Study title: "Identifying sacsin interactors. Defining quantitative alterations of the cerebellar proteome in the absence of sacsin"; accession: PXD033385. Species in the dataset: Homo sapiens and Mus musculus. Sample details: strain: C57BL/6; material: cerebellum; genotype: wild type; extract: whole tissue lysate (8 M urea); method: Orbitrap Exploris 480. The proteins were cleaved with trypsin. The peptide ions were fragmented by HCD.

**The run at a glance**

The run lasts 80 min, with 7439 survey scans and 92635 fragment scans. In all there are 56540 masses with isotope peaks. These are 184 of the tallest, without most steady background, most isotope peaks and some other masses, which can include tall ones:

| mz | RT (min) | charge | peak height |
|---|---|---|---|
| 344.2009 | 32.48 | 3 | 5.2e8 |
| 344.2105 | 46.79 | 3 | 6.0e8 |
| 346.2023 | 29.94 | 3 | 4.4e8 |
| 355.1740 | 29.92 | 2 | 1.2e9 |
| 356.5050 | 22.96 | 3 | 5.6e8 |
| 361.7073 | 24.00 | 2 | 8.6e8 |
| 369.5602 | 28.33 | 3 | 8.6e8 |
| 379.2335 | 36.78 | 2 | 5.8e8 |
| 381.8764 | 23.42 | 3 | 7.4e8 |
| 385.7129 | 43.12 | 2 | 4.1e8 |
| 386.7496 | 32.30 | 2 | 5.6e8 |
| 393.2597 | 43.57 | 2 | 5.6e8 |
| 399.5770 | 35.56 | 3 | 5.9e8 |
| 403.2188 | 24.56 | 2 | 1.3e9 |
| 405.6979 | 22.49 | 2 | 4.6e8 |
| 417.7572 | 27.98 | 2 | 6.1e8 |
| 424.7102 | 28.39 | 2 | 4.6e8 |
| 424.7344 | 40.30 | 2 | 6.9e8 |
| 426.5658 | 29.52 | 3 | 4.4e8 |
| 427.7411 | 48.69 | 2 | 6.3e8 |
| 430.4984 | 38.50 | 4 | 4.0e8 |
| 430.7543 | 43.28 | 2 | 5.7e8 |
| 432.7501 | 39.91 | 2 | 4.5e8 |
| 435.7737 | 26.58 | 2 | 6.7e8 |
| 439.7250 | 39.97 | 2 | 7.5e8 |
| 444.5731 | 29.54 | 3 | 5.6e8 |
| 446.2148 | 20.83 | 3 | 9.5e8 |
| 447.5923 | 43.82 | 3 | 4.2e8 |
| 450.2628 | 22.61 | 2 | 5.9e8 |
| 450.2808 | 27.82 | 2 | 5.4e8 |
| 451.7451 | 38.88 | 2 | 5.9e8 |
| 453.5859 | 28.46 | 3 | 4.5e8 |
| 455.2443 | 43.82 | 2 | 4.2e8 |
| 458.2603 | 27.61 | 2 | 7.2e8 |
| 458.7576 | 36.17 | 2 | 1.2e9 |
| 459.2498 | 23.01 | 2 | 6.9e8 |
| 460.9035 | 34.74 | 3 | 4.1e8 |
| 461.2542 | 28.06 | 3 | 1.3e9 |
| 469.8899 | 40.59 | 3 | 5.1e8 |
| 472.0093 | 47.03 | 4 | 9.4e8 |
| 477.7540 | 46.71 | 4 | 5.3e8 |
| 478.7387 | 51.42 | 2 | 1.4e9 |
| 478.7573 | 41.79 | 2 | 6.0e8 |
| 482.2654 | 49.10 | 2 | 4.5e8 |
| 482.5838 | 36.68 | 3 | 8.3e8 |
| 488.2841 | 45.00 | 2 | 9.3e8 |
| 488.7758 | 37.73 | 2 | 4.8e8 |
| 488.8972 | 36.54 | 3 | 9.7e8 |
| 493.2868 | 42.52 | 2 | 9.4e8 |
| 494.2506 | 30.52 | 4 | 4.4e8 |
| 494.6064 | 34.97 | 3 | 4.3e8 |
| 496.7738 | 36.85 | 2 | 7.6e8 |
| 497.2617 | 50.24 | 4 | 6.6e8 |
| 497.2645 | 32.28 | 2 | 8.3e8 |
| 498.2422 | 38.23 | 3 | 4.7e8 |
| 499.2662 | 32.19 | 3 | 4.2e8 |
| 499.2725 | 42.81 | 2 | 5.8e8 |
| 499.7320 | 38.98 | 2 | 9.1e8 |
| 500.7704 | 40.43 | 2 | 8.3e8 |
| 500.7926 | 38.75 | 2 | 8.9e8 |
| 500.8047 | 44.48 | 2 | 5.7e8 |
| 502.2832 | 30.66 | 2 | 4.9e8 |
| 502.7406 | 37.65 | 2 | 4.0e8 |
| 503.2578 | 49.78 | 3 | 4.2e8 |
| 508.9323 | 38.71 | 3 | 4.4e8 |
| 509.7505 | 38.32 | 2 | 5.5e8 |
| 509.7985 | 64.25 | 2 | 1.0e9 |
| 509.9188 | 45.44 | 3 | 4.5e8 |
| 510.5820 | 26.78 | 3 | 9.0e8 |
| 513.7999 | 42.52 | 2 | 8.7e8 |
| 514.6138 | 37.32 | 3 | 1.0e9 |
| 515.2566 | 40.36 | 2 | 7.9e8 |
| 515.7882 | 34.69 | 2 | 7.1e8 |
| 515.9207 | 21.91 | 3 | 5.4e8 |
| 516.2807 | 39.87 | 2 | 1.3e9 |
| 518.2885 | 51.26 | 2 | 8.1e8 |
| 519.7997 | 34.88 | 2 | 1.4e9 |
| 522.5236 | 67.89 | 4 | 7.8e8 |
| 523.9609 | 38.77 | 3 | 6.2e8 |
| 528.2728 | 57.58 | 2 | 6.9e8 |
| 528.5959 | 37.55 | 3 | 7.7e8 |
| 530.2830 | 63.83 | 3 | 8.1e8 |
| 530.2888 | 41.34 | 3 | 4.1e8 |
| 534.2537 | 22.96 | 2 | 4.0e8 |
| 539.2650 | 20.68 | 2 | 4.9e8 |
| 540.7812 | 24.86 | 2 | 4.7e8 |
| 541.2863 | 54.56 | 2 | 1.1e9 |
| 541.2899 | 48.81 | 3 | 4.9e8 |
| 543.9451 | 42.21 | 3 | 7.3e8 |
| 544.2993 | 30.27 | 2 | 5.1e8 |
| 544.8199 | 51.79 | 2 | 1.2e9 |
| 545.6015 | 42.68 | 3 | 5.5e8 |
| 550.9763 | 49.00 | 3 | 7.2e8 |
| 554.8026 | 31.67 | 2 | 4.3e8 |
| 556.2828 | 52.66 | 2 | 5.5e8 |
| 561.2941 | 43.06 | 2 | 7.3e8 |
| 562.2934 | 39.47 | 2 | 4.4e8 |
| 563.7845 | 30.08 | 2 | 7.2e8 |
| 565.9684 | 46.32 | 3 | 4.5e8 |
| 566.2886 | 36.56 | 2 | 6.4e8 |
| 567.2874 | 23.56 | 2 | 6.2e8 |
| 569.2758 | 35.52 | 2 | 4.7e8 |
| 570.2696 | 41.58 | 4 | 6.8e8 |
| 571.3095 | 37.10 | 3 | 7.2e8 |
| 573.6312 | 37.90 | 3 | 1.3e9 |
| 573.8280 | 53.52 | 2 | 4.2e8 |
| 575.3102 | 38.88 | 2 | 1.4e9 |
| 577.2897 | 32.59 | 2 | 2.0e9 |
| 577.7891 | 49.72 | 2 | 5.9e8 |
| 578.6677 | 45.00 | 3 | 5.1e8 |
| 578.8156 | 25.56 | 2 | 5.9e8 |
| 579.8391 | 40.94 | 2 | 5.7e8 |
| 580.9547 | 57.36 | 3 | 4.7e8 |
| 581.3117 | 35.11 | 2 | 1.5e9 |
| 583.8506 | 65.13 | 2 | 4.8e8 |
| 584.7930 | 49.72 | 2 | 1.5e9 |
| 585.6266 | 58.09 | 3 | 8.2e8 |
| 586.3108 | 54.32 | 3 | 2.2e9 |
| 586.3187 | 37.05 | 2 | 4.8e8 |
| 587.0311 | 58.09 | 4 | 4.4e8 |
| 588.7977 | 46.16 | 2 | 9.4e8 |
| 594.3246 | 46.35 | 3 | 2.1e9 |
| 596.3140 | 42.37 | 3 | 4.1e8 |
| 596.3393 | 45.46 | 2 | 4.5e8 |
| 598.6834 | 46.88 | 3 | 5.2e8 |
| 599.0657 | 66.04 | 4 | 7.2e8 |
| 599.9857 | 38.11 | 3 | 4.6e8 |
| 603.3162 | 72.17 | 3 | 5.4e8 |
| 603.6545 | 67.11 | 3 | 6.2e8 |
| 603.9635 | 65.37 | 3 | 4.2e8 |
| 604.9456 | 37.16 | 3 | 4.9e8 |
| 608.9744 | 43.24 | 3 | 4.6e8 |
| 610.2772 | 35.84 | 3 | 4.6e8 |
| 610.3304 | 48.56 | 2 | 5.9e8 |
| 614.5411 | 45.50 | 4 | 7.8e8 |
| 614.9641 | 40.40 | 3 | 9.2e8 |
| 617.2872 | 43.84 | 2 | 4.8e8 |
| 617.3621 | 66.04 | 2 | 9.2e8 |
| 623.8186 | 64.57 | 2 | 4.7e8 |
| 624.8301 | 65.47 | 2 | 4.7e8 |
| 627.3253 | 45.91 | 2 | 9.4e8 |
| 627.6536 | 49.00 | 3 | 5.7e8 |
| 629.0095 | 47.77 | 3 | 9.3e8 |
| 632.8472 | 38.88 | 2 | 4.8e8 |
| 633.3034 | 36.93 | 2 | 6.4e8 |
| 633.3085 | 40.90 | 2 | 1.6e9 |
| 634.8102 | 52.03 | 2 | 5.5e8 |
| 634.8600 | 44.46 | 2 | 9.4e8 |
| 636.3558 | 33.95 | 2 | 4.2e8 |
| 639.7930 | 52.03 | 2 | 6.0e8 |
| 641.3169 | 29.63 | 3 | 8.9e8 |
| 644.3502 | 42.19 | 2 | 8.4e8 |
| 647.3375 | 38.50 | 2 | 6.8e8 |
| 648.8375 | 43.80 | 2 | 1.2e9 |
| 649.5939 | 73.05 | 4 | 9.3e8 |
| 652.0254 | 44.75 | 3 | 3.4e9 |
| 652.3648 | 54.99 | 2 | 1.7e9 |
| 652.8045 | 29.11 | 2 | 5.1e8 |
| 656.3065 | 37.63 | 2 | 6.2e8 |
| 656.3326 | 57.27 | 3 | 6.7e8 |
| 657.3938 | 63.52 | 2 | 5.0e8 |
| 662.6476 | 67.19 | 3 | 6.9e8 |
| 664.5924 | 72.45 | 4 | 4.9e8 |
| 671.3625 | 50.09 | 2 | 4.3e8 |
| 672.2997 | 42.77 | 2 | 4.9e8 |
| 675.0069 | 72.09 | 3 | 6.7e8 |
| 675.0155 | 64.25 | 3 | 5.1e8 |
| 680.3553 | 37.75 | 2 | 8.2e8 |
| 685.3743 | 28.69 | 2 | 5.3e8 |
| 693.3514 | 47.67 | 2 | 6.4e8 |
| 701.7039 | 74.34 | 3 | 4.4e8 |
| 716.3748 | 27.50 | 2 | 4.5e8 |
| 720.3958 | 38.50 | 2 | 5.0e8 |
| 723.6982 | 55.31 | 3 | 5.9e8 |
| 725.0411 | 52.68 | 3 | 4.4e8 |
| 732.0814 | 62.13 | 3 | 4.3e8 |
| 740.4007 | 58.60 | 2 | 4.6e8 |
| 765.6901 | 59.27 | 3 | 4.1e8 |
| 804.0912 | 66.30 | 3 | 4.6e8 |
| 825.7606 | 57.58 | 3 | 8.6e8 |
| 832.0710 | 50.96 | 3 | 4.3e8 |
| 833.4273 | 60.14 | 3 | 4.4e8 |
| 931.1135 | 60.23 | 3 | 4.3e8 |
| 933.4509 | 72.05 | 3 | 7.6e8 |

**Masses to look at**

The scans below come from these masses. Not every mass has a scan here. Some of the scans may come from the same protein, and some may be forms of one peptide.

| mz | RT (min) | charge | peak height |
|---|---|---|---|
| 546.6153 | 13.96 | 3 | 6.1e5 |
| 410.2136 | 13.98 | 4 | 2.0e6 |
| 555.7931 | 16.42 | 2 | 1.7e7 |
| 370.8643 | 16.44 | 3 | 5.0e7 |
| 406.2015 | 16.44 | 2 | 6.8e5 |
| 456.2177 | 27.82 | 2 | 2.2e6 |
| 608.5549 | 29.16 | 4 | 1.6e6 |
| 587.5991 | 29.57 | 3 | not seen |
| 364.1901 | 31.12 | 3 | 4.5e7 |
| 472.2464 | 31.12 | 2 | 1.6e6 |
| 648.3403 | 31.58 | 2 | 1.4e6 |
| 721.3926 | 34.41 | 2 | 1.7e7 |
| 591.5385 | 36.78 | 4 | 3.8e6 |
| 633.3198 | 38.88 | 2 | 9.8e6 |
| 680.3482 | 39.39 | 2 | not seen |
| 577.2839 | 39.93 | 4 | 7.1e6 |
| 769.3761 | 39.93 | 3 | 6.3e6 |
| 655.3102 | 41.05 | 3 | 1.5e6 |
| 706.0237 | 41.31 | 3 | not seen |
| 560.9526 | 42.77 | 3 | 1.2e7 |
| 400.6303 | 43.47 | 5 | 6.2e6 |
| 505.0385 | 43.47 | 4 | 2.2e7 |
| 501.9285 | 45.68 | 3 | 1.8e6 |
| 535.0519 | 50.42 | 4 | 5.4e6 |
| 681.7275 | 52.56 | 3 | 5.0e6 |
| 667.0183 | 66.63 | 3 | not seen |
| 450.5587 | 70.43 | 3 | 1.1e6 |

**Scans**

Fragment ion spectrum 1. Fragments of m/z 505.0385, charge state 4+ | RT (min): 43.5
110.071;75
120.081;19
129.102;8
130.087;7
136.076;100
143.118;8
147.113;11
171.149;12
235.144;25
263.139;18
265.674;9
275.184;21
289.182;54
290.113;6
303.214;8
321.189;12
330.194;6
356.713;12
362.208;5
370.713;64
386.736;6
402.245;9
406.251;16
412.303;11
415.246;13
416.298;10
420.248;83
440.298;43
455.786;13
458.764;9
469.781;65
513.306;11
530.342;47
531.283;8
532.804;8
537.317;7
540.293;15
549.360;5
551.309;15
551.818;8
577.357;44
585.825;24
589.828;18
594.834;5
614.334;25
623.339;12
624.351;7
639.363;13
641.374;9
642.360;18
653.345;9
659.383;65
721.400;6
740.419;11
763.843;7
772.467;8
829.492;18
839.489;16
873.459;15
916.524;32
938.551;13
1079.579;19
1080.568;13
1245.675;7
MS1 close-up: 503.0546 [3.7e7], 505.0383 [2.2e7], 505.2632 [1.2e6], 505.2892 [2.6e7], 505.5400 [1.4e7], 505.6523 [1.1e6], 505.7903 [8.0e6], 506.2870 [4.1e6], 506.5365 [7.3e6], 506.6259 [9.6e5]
Sequences that fit:
* RLGLHYVVYSGLENIRK (99%)
Protein: NmrA-like family domain-containing protein 1 (Nmral1, Q8K2T1)
Matched peaks:
mz,ion
136.076,Y immonium
420.248,b7++
110.071,H immonium
659.383,y5
469.781,b8++
370.713,b6++
289.182,b5++
530.342,y4
577.357,b5
440.298,b4
916.524,y8
235.144,internal YV-CO
614.334,b11-H2O++
585.825,b10-H2O++
1079.579,y9
829.492,y7
589.828,y10++
642.360,y5-NH3
263.139,internal YV
839.489,b7
540.293,y9++
551.309,b9++
639.363,y11++
938.551,b8
415.246,y7++
321.189,y5-H2O++
623.339,b11++
147.113,y1
740.419,b6
412.303,a4
416.298,y3
641.374,y5-H2O
265.674,y4++
458.764,y8++
772.467,y6
303.214,y2
129.102,y1-H2O
531.283,y9-H2O++
624.351,b16+++
130.087,y1-NH3
1245.675,b11
330.194,y5++
386.736,y6++
362.208,internal YVV
549.360,a5
594.834,b10++

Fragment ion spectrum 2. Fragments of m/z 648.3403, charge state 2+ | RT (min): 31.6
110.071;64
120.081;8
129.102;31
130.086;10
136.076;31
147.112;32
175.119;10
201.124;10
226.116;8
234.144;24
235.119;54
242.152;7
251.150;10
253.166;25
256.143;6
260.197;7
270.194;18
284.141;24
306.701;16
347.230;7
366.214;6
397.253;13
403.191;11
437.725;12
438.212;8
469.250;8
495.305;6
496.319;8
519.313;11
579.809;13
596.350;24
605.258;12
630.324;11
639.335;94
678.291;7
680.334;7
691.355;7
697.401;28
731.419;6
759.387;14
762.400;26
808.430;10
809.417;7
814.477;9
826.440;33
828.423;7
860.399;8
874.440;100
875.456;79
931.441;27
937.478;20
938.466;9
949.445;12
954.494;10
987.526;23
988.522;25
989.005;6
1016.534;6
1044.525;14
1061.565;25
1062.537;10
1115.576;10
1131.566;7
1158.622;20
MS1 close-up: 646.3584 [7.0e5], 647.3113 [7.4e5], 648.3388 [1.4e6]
Sequences that fit:
* HPWIAGDTALSK (99%)
Protein: Calcium/calmodulin-dependent protein kinase type 1D (Camk1d, Q8BW96)
Matched peaks:
mz,ion
639.335,p-H2O++
110.071,H immonium
235.119,b2
147.112,y1
129.102,y1-H2O
931.441,b9-H2O
762.400,y8
1061.565,y10
234.144,y2
1158.622,y11
1044.525,b10-H2O
579.809,y11++
949.445,b9
519.313,y5
403.191,b3-H2O
130.086,y1-NH3
1062.537,b10
860.399,b8-H2O
691.355,y7
1131.566,b11-H2O
242.152,internal IAG
347.230,y3
Probably co-isolated: LRPQTYDLQESNVHLK, charge 3, m/z 647.68; its peaks: y2 260.197, b2 270.194, y3 397.253, b4 495.305, b5 596.350, y6 697.401, y7 826.440, b7 874.440, y8 954.494, b8 987.526, b9 1115.576

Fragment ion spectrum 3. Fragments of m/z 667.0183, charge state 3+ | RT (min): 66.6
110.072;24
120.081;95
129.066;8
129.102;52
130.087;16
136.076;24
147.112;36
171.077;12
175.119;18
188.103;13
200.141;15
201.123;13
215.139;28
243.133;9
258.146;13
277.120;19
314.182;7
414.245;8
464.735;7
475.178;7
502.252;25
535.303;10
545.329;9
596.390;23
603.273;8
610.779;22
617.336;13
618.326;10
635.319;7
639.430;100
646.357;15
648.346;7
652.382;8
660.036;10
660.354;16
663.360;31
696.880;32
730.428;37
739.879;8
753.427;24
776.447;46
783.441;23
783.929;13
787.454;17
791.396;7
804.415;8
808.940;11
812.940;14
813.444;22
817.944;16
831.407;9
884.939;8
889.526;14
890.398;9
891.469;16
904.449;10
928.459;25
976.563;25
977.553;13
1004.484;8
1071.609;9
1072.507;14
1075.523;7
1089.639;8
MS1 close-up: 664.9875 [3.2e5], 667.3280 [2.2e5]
Sequences that fit:
* KANVGFLPPFPTLDPEEK (90%)
Protein: Afamin (Afm, O89020)
Matched peaks:
mz,ion
120.081,F immonium
129.102,y1-H2O
730.428,b7
147.112,y1
502.252,y4
928.459,y8
891.469,y16-H2O++
130.087,y1-NH3
200.141,b2
258.146,y2-H2O
617.336,b6
831.407,y7
1071.609,b10
414.245,b8++
464.735,y8++
635.319,y11++
314.182,b3
1075.523,y9

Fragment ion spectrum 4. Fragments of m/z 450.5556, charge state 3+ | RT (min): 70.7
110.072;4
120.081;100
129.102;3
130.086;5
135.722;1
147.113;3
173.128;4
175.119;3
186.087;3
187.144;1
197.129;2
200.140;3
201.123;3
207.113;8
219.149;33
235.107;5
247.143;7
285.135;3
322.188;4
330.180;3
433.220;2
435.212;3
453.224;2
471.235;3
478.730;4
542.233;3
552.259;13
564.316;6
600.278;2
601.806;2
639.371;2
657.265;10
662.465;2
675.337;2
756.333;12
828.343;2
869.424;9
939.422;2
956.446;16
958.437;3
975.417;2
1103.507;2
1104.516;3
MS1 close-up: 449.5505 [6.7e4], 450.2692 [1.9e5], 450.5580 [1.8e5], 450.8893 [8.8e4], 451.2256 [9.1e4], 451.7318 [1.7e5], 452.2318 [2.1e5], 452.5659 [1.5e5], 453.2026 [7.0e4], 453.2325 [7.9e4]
Sequences that fit:
* VFFDTGNYMKK (90%)
Protein: UDP-glucuronosyltransferase (Ugt1a5, B2RT14)
Matched peaks:
mz,ion
120.081,F immonium
219.149,a2
956.446,y8
552.259,y9++
247.143,b2
130.086,y1-NH3
478.730,y8++
147.113,y1
129.102,y1-H2O
1104.516,y9 iso1
939.422,y8-NH3
1103.507,y9

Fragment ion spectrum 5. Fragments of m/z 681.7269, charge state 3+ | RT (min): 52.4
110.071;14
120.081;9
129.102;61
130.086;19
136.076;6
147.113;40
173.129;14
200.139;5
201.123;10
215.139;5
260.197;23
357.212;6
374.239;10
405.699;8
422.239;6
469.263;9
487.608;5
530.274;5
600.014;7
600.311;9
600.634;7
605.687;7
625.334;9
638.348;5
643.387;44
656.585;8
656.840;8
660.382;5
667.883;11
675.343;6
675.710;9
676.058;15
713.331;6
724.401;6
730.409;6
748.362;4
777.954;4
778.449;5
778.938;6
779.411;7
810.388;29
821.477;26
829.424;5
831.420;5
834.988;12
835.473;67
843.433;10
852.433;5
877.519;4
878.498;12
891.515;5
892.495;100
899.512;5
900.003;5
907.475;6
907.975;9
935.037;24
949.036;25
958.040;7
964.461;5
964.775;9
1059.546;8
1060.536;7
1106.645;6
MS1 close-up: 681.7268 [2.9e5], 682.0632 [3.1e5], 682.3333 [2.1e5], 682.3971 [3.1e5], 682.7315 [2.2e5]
Sequences that fit:
* DLPRIEGRPGASLPPLNLK (90%)
Protein: Pyruvate carboxylase, mitochondrial (Pc, Q05920)
Matched peaks:
mz,ion
892.495,b17++
835.473,b16++
129.102,y1-H2O
643.387,y18+++
147.113,y1
949.036,b18++
260.197,y2
130.086,y1-NH3
676.058,p-NH3+++
374.239,y3
201.123,a2
625.334,b12++
469.263,b8++
605.687,y17+++
730.409,b14++
1106.645,y11
357.212,y3-NH3
724.401,b6
422.239,internal PPLN
778.938,b15++
660.382,y13++
899.512,y17-NH3++

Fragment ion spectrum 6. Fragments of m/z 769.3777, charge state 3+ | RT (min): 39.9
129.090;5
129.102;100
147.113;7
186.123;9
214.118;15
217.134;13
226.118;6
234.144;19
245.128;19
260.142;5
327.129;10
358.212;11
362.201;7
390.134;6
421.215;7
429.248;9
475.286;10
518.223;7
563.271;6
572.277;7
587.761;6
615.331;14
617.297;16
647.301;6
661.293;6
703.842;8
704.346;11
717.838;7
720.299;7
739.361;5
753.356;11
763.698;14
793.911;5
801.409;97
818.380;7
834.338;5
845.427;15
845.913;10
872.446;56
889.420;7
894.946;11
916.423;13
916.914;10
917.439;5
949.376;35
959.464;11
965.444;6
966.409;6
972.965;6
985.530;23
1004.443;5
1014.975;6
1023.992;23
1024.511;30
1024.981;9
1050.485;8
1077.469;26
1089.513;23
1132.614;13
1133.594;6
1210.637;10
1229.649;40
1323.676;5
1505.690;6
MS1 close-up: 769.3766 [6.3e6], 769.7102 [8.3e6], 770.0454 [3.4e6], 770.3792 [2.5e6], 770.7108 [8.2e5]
Sequences that fit:
* KMEEVCGGDKPFLAPNDLQSK (99%)
Protein: Atlastin-1 (Atl1, Q8BH66)
Matched peaks:
mz,ion
129.102,y1-H2O
801.409,y7
872.446,y8
1229.649,y11
949.376,b9
1077.469,b10
1023.992,y19++
1089.513,y20++
985.530,y9
245.128,internal PF
234.144,y2
617.297,b5
845.427,y16++
615.331,y11++
763.698,p-NH3+++
217.134,internal PF-CO
916.423,b17++
1132.614,y10
358.212,internal PFL
704.346,y6
894.946,y17++
753.356,b14++
959.464,y18++
475.286,y4
327.129,internal PND
429.248,internal PFLA
720.299,b6
147.113,y1
362.201,y3
717.838,b13++
518.223,b4
661.293,b12++
972.965,b18++
390.134,internal MEE
587.761,b11++
1014.975,y19-H2O++
1505.690,b14
793.911,y15++
260.142,b2
834.338,b8

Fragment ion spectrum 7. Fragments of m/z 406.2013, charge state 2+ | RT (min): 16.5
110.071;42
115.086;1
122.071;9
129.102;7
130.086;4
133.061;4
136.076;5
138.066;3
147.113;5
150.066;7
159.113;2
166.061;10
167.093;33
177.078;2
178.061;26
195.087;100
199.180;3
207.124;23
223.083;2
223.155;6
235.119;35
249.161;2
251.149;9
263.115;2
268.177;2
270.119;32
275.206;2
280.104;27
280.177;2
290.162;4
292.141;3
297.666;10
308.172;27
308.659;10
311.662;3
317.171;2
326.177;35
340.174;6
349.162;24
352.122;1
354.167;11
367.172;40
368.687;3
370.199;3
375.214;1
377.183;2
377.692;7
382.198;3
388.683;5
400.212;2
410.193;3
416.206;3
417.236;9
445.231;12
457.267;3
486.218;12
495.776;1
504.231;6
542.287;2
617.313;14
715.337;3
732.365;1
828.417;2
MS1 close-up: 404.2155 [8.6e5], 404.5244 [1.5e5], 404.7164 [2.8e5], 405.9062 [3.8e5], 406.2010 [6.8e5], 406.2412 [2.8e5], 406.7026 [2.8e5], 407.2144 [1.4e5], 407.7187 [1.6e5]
Sequences that fit:
* GHLHPHGG (99%)
Protein: Isocitrate dehydrogenase [NAD] subunit, mitochondrial (Idh3b, Q91VA7)
Matched peaks:
mz,ion
195.087,b2
110.071,H immonium
367.172,y4
235.119,internal HP
167.093,a2
270.119,y3
308.172,b3
349.162,y4-H2O
207.124,internal HP-CO
617.313,y6
445.231,b4
251.149,internal HL
417.236,a4
377.692,y7++
223.155,internal HL-CO
504.231,y5
340.174,b6++
290.162,b3-H2O
133.061,y2
292.141,internal PHG
368.687,b7++
177.078,b2-H2O
280.177,a3
542.287,b5

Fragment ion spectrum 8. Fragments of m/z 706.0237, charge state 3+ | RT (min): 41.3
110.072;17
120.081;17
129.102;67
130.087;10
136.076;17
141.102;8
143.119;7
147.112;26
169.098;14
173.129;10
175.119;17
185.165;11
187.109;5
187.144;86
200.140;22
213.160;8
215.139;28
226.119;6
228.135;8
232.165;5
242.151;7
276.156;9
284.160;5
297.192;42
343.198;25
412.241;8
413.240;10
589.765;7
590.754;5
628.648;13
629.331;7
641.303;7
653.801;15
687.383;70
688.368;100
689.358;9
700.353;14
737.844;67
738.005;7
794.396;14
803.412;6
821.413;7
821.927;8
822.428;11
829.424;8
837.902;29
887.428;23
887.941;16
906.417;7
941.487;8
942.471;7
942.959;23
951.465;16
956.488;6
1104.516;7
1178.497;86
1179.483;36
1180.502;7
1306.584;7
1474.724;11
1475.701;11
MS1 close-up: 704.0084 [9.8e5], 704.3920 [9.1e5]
Sequences that fit:
* TLQVSLPAKPANDNDEFEK (99%)
Protein: Tudor domain-containing protein 3 (Tdrd3, Q91W18)
Matched peaks:
mz,ion
1178.497,y10
187.144,a2
129.102,y1-H2O
737.844,y13++
297.192,internal PAK
837.902,y15++
215.139,b2
147.112,y1
343.198,b3
942.959,y17-NH3++
887.428,y16++
200.140,internal AK
120.081,F immonium
951.465,y17++
653.801,y11++
169.098,internal PA
794.396,y14++
700.353,p-NH3+++
130.087,y1-NH3
276.156,y2
228.135,internal QV
141.102,internal PA-CO
1306.584,y11
942.471,y17-H2O++
242.151,internal LQ
187.109,internal VS

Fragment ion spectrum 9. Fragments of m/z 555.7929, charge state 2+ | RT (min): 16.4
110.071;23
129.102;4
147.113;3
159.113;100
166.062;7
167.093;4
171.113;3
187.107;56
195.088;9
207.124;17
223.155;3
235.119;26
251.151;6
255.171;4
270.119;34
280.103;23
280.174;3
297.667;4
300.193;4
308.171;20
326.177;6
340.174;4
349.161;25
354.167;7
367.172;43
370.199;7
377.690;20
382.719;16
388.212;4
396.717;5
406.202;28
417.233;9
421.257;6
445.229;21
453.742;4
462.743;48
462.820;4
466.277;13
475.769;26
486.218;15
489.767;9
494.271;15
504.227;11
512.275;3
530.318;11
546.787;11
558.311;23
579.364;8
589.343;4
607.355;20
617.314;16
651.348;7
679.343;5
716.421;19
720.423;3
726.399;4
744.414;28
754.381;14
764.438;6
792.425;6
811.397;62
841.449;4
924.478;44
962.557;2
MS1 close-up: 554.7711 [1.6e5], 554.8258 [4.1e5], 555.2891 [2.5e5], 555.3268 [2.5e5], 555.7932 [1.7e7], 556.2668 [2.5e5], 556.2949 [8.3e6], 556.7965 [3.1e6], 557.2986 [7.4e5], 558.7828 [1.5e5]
Relative to scan 7, this peptide measures about 299.18 Da heavier. The two peak together, so the shorter may have broken off the longer in the ion source. Shared peaks include scan 7's y3, y4, y5, y6 and y7++. Shifted by that mass, divided by the ion's charge: that scan's b2 to 494.271 (b5 here), b3 to 607.355 (b6 here), b4 to 744.414 (b7 here), b6++ to 489.767 (b9++ here).
Sequences that fit:
* SVIGHLHPHGG (99%)
Protein: Isocitrate dehydrogenase [NAD] subunit, mitochondrial (Idh3b, Q91VA7)
Matched peaks:
mz,ion
159.113,a2
811.397,y8
187.107,b2
462.743,y9++
924.478,y9
367.172,y4
270.119,y3
744.414,b7
406.202,y8++
235.119,internal HP
349.161,y4-H2O
110.071,H immonium
445.229,internal GHLH
607.355,b6
377.690,y7++
308.171,internal IGH
716.421,a7
207.124,internal HP-CO
617.314,y6
494.271,b5
466.277,a5
504.227,y5
546.787,p-H2O++
489.767,b9++
195.088,internal GH
579.364,a6
421.257,internal IGHL
251.151,internal HL
589.343,b6-H2O
388.212,internal HLH
726.399,b7-H2O
167.093,internal GH-CO
300.193,b3
171.113,internal IG
223.155,internal HL-CO
512.275,y10++

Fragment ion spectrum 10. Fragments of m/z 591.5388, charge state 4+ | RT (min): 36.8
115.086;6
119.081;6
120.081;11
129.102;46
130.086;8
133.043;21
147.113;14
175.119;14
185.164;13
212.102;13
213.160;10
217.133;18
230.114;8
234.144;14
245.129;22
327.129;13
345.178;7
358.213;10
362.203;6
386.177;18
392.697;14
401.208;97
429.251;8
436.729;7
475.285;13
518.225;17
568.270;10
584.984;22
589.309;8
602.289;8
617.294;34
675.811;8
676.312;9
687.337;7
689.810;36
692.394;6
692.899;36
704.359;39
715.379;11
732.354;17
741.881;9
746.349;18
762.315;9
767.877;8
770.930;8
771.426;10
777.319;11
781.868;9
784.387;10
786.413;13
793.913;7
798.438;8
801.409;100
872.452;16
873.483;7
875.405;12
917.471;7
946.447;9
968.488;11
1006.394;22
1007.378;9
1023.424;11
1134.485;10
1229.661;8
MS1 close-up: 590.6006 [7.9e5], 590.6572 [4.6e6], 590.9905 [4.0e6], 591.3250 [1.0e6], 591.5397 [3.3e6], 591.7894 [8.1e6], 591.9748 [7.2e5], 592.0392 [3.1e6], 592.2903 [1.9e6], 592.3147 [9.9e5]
Relative to scan 6, this peptide measures about 57.01 Da heavier. Shared peaks include that scan's y2, y3, y4, y6, y7, y8, y11 and y15++. Shifted by that mass, divided by the ion's charge: that scan's b6 to 777.319, b9 to 1006.394, b10 to 1134.485, b12++ to 689.810, b13++ to 746.349.
Sequences that fit:
* KMEEVC[Carbamidomethyl]GGDKPFLAPNDLQSK (99%)
Protein: Atlastin-1 (Atl1, Q8BH66)
Matched peaks:
mz,ion
801.409,y7
401.208,y7++
129.102,y1-H2O
704.359,y6
689.810,b12++
617.294,b5
245.129,internal PF
1006.394,b9
133.043,C(cam) immonium
746.349,b13++
217.133,internal PF-CO
518.225,b4
872.452,y8
147.113,y1
392.697,y7-NH3++
234.144,y2
212.102,internal PN
327.129,internal PND
475.285,y4
777.319,b6
120.081,F immonium
1134.485,b10
784.387,y7-NH3
358.213,internal PFL
568.270,internal PNDLQ
781.868,b14++
130.086,y1-NH3
429.251,internal PFLA
1229.661,y11
345.178,y3-NH3
687.337,y6-NH3
436.729,y8++
793.913,y15++
362.203,y3

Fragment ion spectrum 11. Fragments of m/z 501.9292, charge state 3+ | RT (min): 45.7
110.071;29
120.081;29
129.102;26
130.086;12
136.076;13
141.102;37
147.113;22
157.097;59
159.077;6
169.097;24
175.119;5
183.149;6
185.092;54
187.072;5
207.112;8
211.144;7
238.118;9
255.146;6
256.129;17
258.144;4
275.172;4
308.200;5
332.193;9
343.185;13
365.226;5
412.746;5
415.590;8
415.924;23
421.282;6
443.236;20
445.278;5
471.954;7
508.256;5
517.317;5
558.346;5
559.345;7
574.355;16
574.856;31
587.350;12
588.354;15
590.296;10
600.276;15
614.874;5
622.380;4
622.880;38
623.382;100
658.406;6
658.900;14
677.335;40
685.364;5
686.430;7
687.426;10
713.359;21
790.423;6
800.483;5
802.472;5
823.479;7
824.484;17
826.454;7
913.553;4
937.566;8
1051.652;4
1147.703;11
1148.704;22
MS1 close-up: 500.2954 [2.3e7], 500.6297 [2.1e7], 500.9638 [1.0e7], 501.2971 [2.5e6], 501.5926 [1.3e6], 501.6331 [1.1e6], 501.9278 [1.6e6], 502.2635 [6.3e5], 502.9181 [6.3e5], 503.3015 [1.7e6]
Sequences that fit:
* DAERQLLSFGNPR at M+1 (99%)
Protein: Tyrosine-protein kinase Fyn (Fyn, P39688)
Matched peaks:
mz,ion
677.335,y6
120.081,F immonium
713.359,b6
443.236,y4
600.276,b5
590.296,y5
826.454,b7
159.077,a2
255.146,y2-NH3
790.423,y7
685.364,y12-H2O++
175.119,y1
187.072,b2

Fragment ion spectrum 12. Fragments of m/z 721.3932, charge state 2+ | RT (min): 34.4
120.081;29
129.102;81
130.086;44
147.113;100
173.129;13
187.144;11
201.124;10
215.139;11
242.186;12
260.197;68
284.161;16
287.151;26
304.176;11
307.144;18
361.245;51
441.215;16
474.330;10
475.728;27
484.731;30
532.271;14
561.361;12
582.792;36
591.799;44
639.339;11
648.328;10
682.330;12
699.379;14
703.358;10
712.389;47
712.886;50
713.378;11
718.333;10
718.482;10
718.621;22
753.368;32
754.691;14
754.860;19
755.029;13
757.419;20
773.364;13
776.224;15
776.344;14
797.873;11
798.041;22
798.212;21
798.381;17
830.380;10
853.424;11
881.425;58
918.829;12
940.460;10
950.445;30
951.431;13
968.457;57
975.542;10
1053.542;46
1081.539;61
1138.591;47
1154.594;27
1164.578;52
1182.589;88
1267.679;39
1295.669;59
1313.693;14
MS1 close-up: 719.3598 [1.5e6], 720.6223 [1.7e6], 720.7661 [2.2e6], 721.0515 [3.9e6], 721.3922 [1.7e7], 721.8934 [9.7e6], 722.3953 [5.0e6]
Sequences that fit:
* FRYGGTAQSLTLK (99%)
Protein: AP-2 complex subunit alpha-1 (Ap2a1, P17426)
Matched peaks:
mz,ion
147.113,y1
1182.589,b11
129.102,y1-H2O
260.197,y2
1081.539,b10
1295.669,b12
881.425,b8
968.457,b9
1164.578,b11-H2O
361.245,y3
712.886,p-NH3++
712.389,p-H2O++
1053.542,a10
130.086,y1-NH3
591.799,b11++
1267.679,a12
582.792,b11-H2O++
753.368,b7
950.445,b9-H2O
484.731,b9++
120.081,F immonium
1154.594,a11
475.728,b9-H2O++
287.151,b2-NH3
441.215,b8++
532.271,b10-H2O++
951.431,b9-NH3
173.129,internal SL-CO
682.330,b6
242.186,y2-H2O
561.361,y5
639.339,b12-H2O++
304.176,b2
853.424,a8
215.139,internal LT
187.144,internal LT-CO
201.124,internal SL
975.542,y10
474.330,y4
940.460,a9

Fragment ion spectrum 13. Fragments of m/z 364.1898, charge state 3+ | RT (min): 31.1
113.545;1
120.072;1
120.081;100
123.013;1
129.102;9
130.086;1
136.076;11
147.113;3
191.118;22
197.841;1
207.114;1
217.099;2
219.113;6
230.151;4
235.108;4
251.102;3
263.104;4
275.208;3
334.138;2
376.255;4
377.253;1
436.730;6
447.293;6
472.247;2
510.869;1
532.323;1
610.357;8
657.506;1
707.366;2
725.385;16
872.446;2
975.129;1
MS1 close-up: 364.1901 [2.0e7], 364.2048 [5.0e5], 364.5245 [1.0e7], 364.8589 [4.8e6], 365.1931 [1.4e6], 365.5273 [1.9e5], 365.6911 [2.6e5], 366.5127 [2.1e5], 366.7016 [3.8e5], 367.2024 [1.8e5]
Sequences that fit:
* FAFDYATKK (99%)
Protein: Isocitrate dehydrogenase [NAD] subunit, mitochondrial (Idh3b, Q91VA7)
Matched peaks:
mz,ion
120.081,F immonium
191.118,a2
725.385,y6
136.076,Y immonium
129.102,y1-H2O
610.357,y5
219.113,b2
447.293,y4
436.730,y7++
263.104,internal FD
230.151,internal TK
376.255,y3
235.108,internal YA
147.113,y1
275.208,y2
872.446,y7
707.366,y6-H2O
472.247,y8++
334.138,internal AFD
130.086,y1-NH3
207.114,internal YA-CO

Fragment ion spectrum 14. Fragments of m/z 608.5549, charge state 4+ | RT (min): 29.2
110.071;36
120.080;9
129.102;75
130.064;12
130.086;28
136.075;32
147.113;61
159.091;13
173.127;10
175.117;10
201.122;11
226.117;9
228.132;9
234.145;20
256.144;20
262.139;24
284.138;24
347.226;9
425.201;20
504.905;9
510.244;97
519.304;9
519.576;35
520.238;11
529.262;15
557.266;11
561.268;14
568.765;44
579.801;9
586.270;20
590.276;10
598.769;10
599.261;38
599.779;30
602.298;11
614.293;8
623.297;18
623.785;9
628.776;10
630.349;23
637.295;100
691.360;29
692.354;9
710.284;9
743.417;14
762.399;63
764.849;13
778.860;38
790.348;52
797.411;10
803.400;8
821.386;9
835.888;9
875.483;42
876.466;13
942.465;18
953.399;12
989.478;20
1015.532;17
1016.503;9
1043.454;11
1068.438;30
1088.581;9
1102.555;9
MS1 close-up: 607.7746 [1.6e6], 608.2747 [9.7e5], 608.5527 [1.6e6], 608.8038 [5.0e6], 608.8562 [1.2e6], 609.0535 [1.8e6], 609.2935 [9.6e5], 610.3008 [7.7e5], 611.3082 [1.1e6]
Against scan 2, this peptide measures about 1135.52 Da heavier. Shared peaks include scan 2's y1, y2, y3, y5, y7, y8 and y11++.
Sequences that fit:
* RYTC[Carbamidomethyl]EQAARHPWIAGDTALSK (99%)
Protein: Calcium/calmodulin-dependent protein kinase type 1D (Camk1d, Q8BW96)
Matched peaks:
mz,ion
637.295,b10++
129.102,y1-H2O
762.399,y8
147.113,y1
568.765,b9++
875.483,y9
778.860,b12++
110.071,H immonium
519.576,b12+++
136.075,Y immonium
691.360,y7
130.086,y1-NH3
284.138,internal PW
425.201,b10+++
234.145,y2
256.144,internal PW-CO
159.091,W immonium
557.266,b13+++
201.122,y4-NH3++
628.776,b10-NH3++
579.801,y11++
710.284,b5
519.304,y5
347.226,y3

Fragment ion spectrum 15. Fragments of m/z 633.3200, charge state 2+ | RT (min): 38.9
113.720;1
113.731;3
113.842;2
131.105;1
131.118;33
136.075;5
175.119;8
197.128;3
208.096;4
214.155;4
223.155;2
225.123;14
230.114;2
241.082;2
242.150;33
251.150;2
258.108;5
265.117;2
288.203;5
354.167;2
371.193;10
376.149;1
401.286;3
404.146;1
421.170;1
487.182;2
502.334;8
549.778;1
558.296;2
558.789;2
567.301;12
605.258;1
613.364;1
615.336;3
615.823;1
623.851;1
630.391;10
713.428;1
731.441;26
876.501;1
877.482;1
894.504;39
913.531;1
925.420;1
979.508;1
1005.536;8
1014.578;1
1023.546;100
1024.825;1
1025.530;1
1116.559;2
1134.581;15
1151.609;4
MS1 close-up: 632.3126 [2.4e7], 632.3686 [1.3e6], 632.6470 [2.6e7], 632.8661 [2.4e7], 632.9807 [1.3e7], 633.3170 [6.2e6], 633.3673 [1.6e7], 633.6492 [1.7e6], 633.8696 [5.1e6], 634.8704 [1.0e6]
Sequences that fit:
* NM[Oxidation]IC[Carbamidomethyl]TQTLLR (99%)
Protein: E3 ubiquitin-protein ligase TRAF7 (Traf7, Q922B6)
Matched peaks:
mz,ion
731.441,y6
567.301,y9-H2O++
630.391,y5
502.334,y4
175.119,y1
288.203,y2
401.286,y3
613.364,y5-NH3
713.428,y6-H2O

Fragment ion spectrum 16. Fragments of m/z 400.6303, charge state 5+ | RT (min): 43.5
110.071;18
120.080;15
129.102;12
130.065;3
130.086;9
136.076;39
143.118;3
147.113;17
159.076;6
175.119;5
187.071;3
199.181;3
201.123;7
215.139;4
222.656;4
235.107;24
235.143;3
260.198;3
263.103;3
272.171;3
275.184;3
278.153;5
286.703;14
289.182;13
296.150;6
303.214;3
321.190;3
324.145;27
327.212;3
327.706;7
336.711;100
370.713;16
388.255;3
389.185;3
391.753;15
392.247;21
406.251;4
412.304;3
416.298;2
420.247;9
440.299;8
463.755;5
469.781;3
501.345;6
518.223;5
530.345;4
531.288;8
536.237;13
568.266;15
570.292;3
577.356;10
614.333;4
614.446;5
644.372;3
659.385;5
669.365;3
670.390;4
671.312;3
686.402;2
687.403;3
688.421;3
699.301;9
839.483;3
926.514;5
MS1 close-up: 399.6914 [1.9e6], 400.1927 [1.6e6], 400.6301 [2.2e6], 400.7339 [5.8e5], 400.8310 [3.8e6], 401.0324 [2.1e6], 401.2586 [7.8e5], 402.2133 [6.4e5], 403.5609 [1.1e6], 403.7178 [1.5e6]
Against scan 1, the neutral mass is about 18.01 Da lighter. The peaks in common include scan 1's b7, b7++, b8++, y1, y2, y3, y4 and y5. Moved by the same mass, divided by the ion's charge: scan 1's b11++ to 614.333, y9++ to 531.288.
Sequences that fit:
* RLGLHYVVYS[Dehydrated]GLENIRK (80%)
* other (20%)
Protein: NmrA-like family domain-containing protein 1 (Nmral1, Q8K2T1), if the peptide is right
Matched peaks:
mz,ion
136.076,Y immonium
110.071,H immonium
147.113,y1
370.713,b6++
289.182,b5++
129.102,y1-H2O
577.356,b5
420.247,b7++
130.086,y1-NH3
531.288,y9++
440.299,b4
659.385,y5
614.333,b11++
530.345,y4
321.190,y5-H2O++
469.781,b8++
412.304,a4
839.483,b7
327.212,b3
303.214,y2
416.298,y3

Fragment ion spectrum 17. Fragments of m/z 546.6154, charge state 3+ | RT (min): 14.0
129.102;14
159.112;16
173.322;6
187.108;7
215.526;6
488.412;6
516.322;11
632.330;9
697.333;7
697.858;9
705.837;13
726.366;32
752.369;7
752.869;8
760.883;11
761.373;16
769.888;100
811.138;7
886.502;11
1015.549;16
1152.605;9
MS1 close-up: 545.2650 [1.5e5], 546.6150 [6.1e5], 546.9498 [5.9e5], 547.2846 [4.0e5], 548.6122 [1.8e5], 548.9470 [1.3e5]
Sequences that fit:
* VSGNQHEELQNVRK (99%)
Protein: Atlastin-1 (Atl1, Q8BH66)
Matched peaks:
mz,ion
769.888,y13++
726.366,y12++
761.373,y13-NH3++
159.112,a2
1015.549,y8
129.102,y1-H2O
886.502,y7
516.322,y4
760.883,y13-H2O++
697.858,y11++
1152.605,y9
187.108,b2

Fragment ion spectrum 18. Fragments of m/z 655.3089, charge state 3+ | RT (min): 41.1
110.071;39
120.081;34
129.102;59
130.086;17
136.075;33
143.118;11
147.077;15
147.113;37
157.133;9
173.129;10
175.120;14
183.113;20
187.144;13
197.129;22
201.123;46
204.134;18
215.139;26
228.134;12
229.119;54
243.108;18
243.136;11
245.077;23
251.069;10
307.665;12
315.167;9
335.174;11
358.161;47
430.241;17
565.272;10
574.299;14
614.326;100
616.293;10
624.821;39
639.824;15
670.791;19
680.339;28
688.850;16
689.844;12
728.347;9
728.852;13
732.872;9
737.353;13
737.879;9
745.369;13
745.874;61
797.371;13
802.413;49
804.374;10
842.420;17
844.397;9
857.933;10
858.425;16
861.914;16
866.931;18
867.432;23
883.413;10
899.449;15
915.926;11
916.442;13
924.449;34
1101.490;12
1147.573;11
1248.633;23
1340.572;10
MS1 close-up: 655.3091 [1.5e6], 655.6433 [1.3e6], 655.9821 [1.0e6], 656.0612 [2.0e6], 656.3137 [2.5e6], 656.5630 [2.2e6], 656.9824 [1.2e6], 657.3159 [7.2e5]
Sequences that fit:
* INSVSSQFSDGPMPSPSAR (99%)
Protein: Receptor-type tyrosine-protein phosphatase N2 (Ptprn2, P80560)
Matched peaks:
mz,ion
614.326,y6
120.081,F immonium
842.420,y8
430.241,y4
899.449,y9
175.120,y1
745.369,y7
228.134,b2
307.665,y6++
315.167,b3
728.347,y7-NH3

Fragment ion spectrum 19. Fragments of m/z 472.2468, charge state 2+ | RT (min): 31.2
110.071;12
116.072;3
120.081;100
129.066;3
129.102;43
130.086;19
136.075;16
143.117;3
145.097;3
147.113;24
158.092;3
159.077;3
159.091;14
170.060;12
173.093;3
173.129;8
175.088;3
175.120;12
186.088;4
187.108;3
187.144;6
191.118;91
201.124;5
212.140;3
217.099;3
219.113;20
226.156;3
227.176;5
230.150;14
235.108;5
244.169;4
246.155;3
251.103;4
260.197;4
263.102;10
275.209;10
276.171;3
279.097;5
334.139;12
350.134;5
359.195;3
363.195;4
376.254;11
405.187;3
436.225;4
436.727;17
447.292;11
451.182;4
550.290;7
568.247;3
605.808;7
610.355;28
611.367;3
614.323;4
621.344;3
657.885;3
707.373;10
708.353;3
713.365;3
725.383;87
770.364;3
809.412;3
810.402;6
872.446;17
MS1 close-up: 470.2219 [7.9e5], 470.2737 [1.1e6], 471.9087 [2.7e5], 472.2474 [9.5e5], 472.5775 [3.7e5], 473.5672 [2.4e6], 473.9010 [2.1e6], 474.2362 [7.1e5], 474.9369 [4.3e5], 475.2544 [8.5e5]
Against scan 13, this peptide measures about 147.07 Da lighter. The peaks in common include that scan's y1, y2, y3, y4, y5, y6, y7 and y7++.
Sequences that fit:
* AFDYATKK (99%)
Protein: Isocitrate dehydrogenase [NAD] subunit, mitochondrial (Idh3b, Q91VA7)
Matched peaks:
mz,ion
120.081,F immonium
191.118,a2
725.383,y6
129.102,y1-H2O
610.355,y5
147.113,y1
219.113,b2
130.086,y1-NH3
872.446,y7
436.727,y7++
136.075,Y immonium
230.150,internal TK
334.139,b3
447.292,y4
376.254,y3
275.209,y2
263.102,internal FD
707.373,y6-H2O
235.108,internal YA
279.097,internal DY
350.134,internal DYA
451.182,internal DYAT
363.195,y6++
251.103,internal DY-CO
212.140,internal TK-H2O
708.353,y6-NH3
145.097,internal AT-CO
173.093,internal AT

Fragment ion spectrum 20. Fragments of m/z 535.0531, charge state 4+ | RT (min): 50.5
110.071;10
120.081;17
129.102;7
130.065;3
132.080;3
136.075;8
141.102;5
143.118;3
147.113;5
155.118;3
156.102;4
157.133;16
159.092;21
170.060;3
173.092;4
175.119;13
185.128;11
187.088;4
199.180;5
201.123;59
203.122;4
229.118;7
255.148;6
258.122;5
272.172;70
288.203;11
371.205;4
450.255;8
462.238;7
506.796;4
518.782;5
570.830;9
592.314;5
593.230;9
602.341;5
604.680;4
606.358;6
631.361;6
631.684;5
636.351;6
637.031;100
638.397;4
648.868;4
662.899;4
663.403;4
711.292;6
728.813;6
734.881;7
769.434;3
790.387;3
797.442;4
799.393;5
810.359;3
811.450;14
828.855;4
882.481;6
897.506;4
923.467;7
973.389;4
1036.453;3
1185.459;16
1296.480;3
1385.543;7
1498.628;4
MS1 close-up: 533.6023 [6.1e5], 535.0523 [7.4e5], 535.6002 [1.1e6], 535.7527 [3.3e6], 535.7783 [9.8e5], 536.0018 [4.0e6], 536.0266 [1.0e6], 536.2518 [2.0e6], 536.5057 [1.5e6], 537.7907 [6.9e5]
Sequences that fit:
* DIPARVTLMQLPTRQEIR (90%)
Protein: Eukaryotic translation initiation factor 3 subunit B (Eif3b, Q8JZQ9)
Matched peaks:
mz,ion
637.031,y16+++
201.123,a2
175.119,y1
288.203,y2
570.830,y9++
450.255,y7++
229.118,b2
636.351,y10++
882.481,y7-NH3
897.506,y15-H2O++
638.397,internal PARVTL
604.680,y15+++
506.796,y8++

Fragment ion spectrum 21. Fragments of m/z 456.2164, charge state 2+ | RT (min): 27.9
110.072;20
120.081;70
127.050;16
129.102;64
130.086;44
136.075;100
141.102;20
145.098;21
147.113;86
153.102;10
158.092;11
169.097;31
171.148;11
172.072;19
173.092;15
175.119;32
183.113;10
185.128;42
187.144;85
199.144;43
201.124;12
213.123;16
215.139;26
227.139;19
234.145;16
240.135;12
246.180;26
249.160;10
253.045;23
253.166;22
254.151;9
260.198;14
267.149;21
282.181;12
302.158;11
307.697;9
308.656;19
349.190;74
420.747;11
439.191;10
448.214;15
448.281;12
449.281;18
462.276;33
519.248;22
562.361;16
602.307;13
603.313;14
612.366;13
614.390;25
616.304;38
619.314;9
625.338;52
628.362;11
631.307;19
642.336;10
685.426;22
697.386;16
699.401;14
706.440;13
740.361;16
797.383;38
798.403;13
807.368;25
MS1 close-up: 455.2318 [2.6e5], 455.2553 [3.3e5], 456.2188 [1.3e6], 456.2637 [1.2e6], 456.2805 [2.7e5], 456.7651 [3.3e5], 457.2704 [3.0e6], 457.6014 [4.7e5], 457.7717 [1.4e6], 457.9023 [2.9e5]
Sequences that fit:
* NGDYLCVK (99%)
Protein: Eukaryotic translation initiation factor 3 subunit B (Eif3b, Q8JZQ9)
Matched peaks:
mz,ion
136.075,Y immonium
147.113,y1
349.190,y3
129.102,y1-H2O
625.338,y5
130.086,y1-NH3
797.383,y7
462.276,y4
246.180,y2
172.072,b2
740.361,y6

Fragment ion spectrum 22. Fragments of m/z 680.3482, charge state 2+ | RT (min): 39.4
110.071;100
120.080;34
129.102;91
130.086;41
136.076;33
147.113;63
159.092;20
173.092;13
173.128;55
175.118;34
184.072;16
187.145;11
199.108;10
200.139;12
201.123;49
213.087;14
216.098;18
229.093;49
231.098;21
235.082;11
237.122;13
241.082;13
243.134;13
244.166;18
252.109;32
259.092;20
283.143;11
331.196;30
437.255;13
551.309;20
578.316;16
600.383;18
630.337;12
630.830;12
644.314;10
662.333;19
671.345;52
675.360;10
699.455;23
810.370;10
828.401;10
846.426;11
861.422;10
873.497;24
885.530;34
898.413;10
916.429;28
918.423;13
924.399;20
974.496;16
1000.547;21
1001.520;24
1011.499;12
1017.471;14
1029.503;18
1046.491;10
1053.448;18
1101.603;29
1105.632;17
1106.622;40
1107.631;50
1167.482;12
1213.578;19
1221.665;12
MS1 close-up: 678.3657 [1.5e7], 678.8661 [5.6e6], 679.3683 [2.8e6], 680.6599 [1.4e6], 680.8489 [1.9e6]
Sequences that fit:
* EETDWVRLPSK (99%)
Protein: Protein canopy homolog 3 (Cnpy3, Q9DAU1)
Matched peaks:
mz,ion
129.102,y1-H2O
147.113,y1
671.345,p-H2O++
130.086,y1-NH3
885.530,y7
331.196,y3
1101.603,y9
916.429,b7
699.455,y6
1000.547,y8
231.098,a2
551.309,y9++
259.092,b2
159.092,W immonium
1213.578,b10
600.383,y5
1029.503,b8
241.082,b2-H2O
1011.499,b8-H2O
898.413,b7-H2O

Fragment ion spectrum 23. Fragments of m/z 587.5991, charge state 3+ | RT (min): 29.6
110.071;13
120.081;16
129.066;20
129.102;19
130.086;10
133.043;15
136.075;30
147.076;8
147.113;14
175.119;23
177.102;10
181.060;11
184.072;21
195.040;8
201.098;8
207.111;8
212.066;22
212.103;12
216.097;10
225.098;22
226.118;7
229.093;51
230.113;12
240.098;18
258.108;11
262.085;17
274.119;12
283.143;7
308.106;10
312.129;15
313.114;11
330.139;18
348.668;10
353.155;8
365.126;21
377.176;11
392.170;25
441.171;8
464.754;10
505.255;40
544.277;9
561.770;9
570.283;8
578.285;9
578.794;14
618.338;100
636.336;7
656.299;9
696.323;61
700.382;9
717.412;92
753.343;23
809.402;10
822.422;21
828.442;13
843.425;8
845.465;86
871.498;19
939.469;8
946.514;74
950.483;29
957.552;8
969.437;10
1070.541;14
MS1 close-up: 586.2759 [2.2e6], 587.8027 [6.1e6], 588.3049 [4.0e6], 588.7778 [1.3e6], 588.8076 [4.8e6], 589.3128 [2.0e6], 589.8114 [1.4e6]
Sequences that fit: no confident match

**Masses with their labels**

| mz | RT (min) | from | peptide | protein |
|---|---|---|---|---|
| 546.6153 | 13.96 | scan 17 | VSGNQHEELQNVRK | Atl1 |
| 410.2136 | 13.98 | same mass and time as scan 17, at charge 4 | VSGNQHEELQNVRK | Atl1 |
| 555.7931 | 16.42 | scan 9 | SVIGHLHPHGG | Idh3b |
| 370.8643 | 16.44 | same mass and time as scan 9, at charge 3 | SVIGHLHPHGG | Idh3b |
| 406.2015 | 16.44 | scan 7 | GHLHPHGG | Idh3b |
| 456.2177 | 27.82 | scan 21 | NGDYLCVK | Eif3b |
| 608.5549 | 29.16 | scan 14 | RYTC[Carbamidomethyl]EQAARHPWIAGDTALSK | Camk1d |
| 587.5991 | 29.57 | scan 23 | unknown | - |
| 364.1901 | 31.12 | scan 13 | FAFDYATKK | Idh3b |
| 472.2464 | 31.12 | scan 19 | AFDYATKK | Idh3b |
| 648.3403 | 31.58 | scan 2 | HPWIAGDTALSK | Camk1d |
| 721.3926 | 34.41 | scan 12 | FRYGGTAQSLTLK | Ap2a1 |
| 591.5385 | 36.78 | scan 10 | KMEEVC[Carbamidomethyl]GGDKPFLAPNDLQSK | Atl1 |
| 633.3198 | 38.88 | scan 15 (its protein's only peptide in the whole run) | NM[Oxidation]IC[Carbamidomethyl]TQTLLR | Traf7 (rests on one peptide) |
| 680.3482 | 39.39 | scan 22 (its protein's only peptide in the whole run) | EETDWVRLPSK | Cnpy3 (rests on one peptide) |
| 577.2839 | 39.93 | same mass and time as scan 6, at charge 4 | KMEEVCGGDKPFLAPNDLQSK | Atl1 |
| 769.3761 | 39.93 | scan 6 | KMEEVCGGDKPFLAPNDLQSK | Atl1 |
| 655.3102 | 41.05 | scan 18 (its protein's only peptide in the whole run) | INSVSSQFSDGPMPSPSAR | Ptprn2 (rests on one peptide) |
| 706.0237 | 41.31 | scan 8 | TLQVSLPAKPANDNDEFEK | Tdrd3 |
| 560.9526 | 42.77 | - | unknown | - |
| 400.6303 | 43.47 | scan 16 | RLGLHYVVYS[Dehydrated]GLENIRK (uncertain) | Nmral1, if the peptide is right |
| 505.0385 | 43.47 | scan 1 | RLGLHYVVYSGLENIRK | Nmral1 |
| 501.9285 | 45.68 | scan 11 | DAERQLLSFGNPR at M+1 | Fyn |
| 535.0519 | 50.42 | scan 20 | DIPARVTLMQLPTRQEIR | Eif3b |
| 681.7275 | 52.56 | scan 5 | DLPRIEGRPGASLPPLNLK | Pc |
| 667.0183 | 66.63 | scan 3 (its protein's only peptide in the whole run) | KANVGFLPPFPTLDPEEK | Afm (rests on one peptide) |
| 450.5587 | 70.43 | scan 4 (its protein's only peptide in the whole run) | VFFDTGNYMKK | Ugt1a5 (rests on one peptide) |

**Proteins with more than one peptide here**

- Scans 2 and 14: 2 peptides of Calcium/calmodulin-dependent protein kinase type 1D (Camk1d, Q8BW96). These scans cover residues 267-287 of its 385 residues.
- Scans 6, 10 and 17: 2 peptides of Atlastin-1 (Atl1, Q8BH66). These scans cover residues 242-255 and 370-390 of its 558 residues.
- Scans 7, 9, 13 and 19: 4 peptides of Isocitrate dehydrogenase [NAD] subunit, mitochondrial (Idh3b, Q91VA7). These scans cover residues 199-207 and 374-384 of its 384 residues.
- Scans 20 and 21: 2 peptides of Eukaryotic translation initiation factor 3 subunit B (Eif3b, Q8JZQ9). These scans cover residues 477-494 and 511-518 of its 803 residues.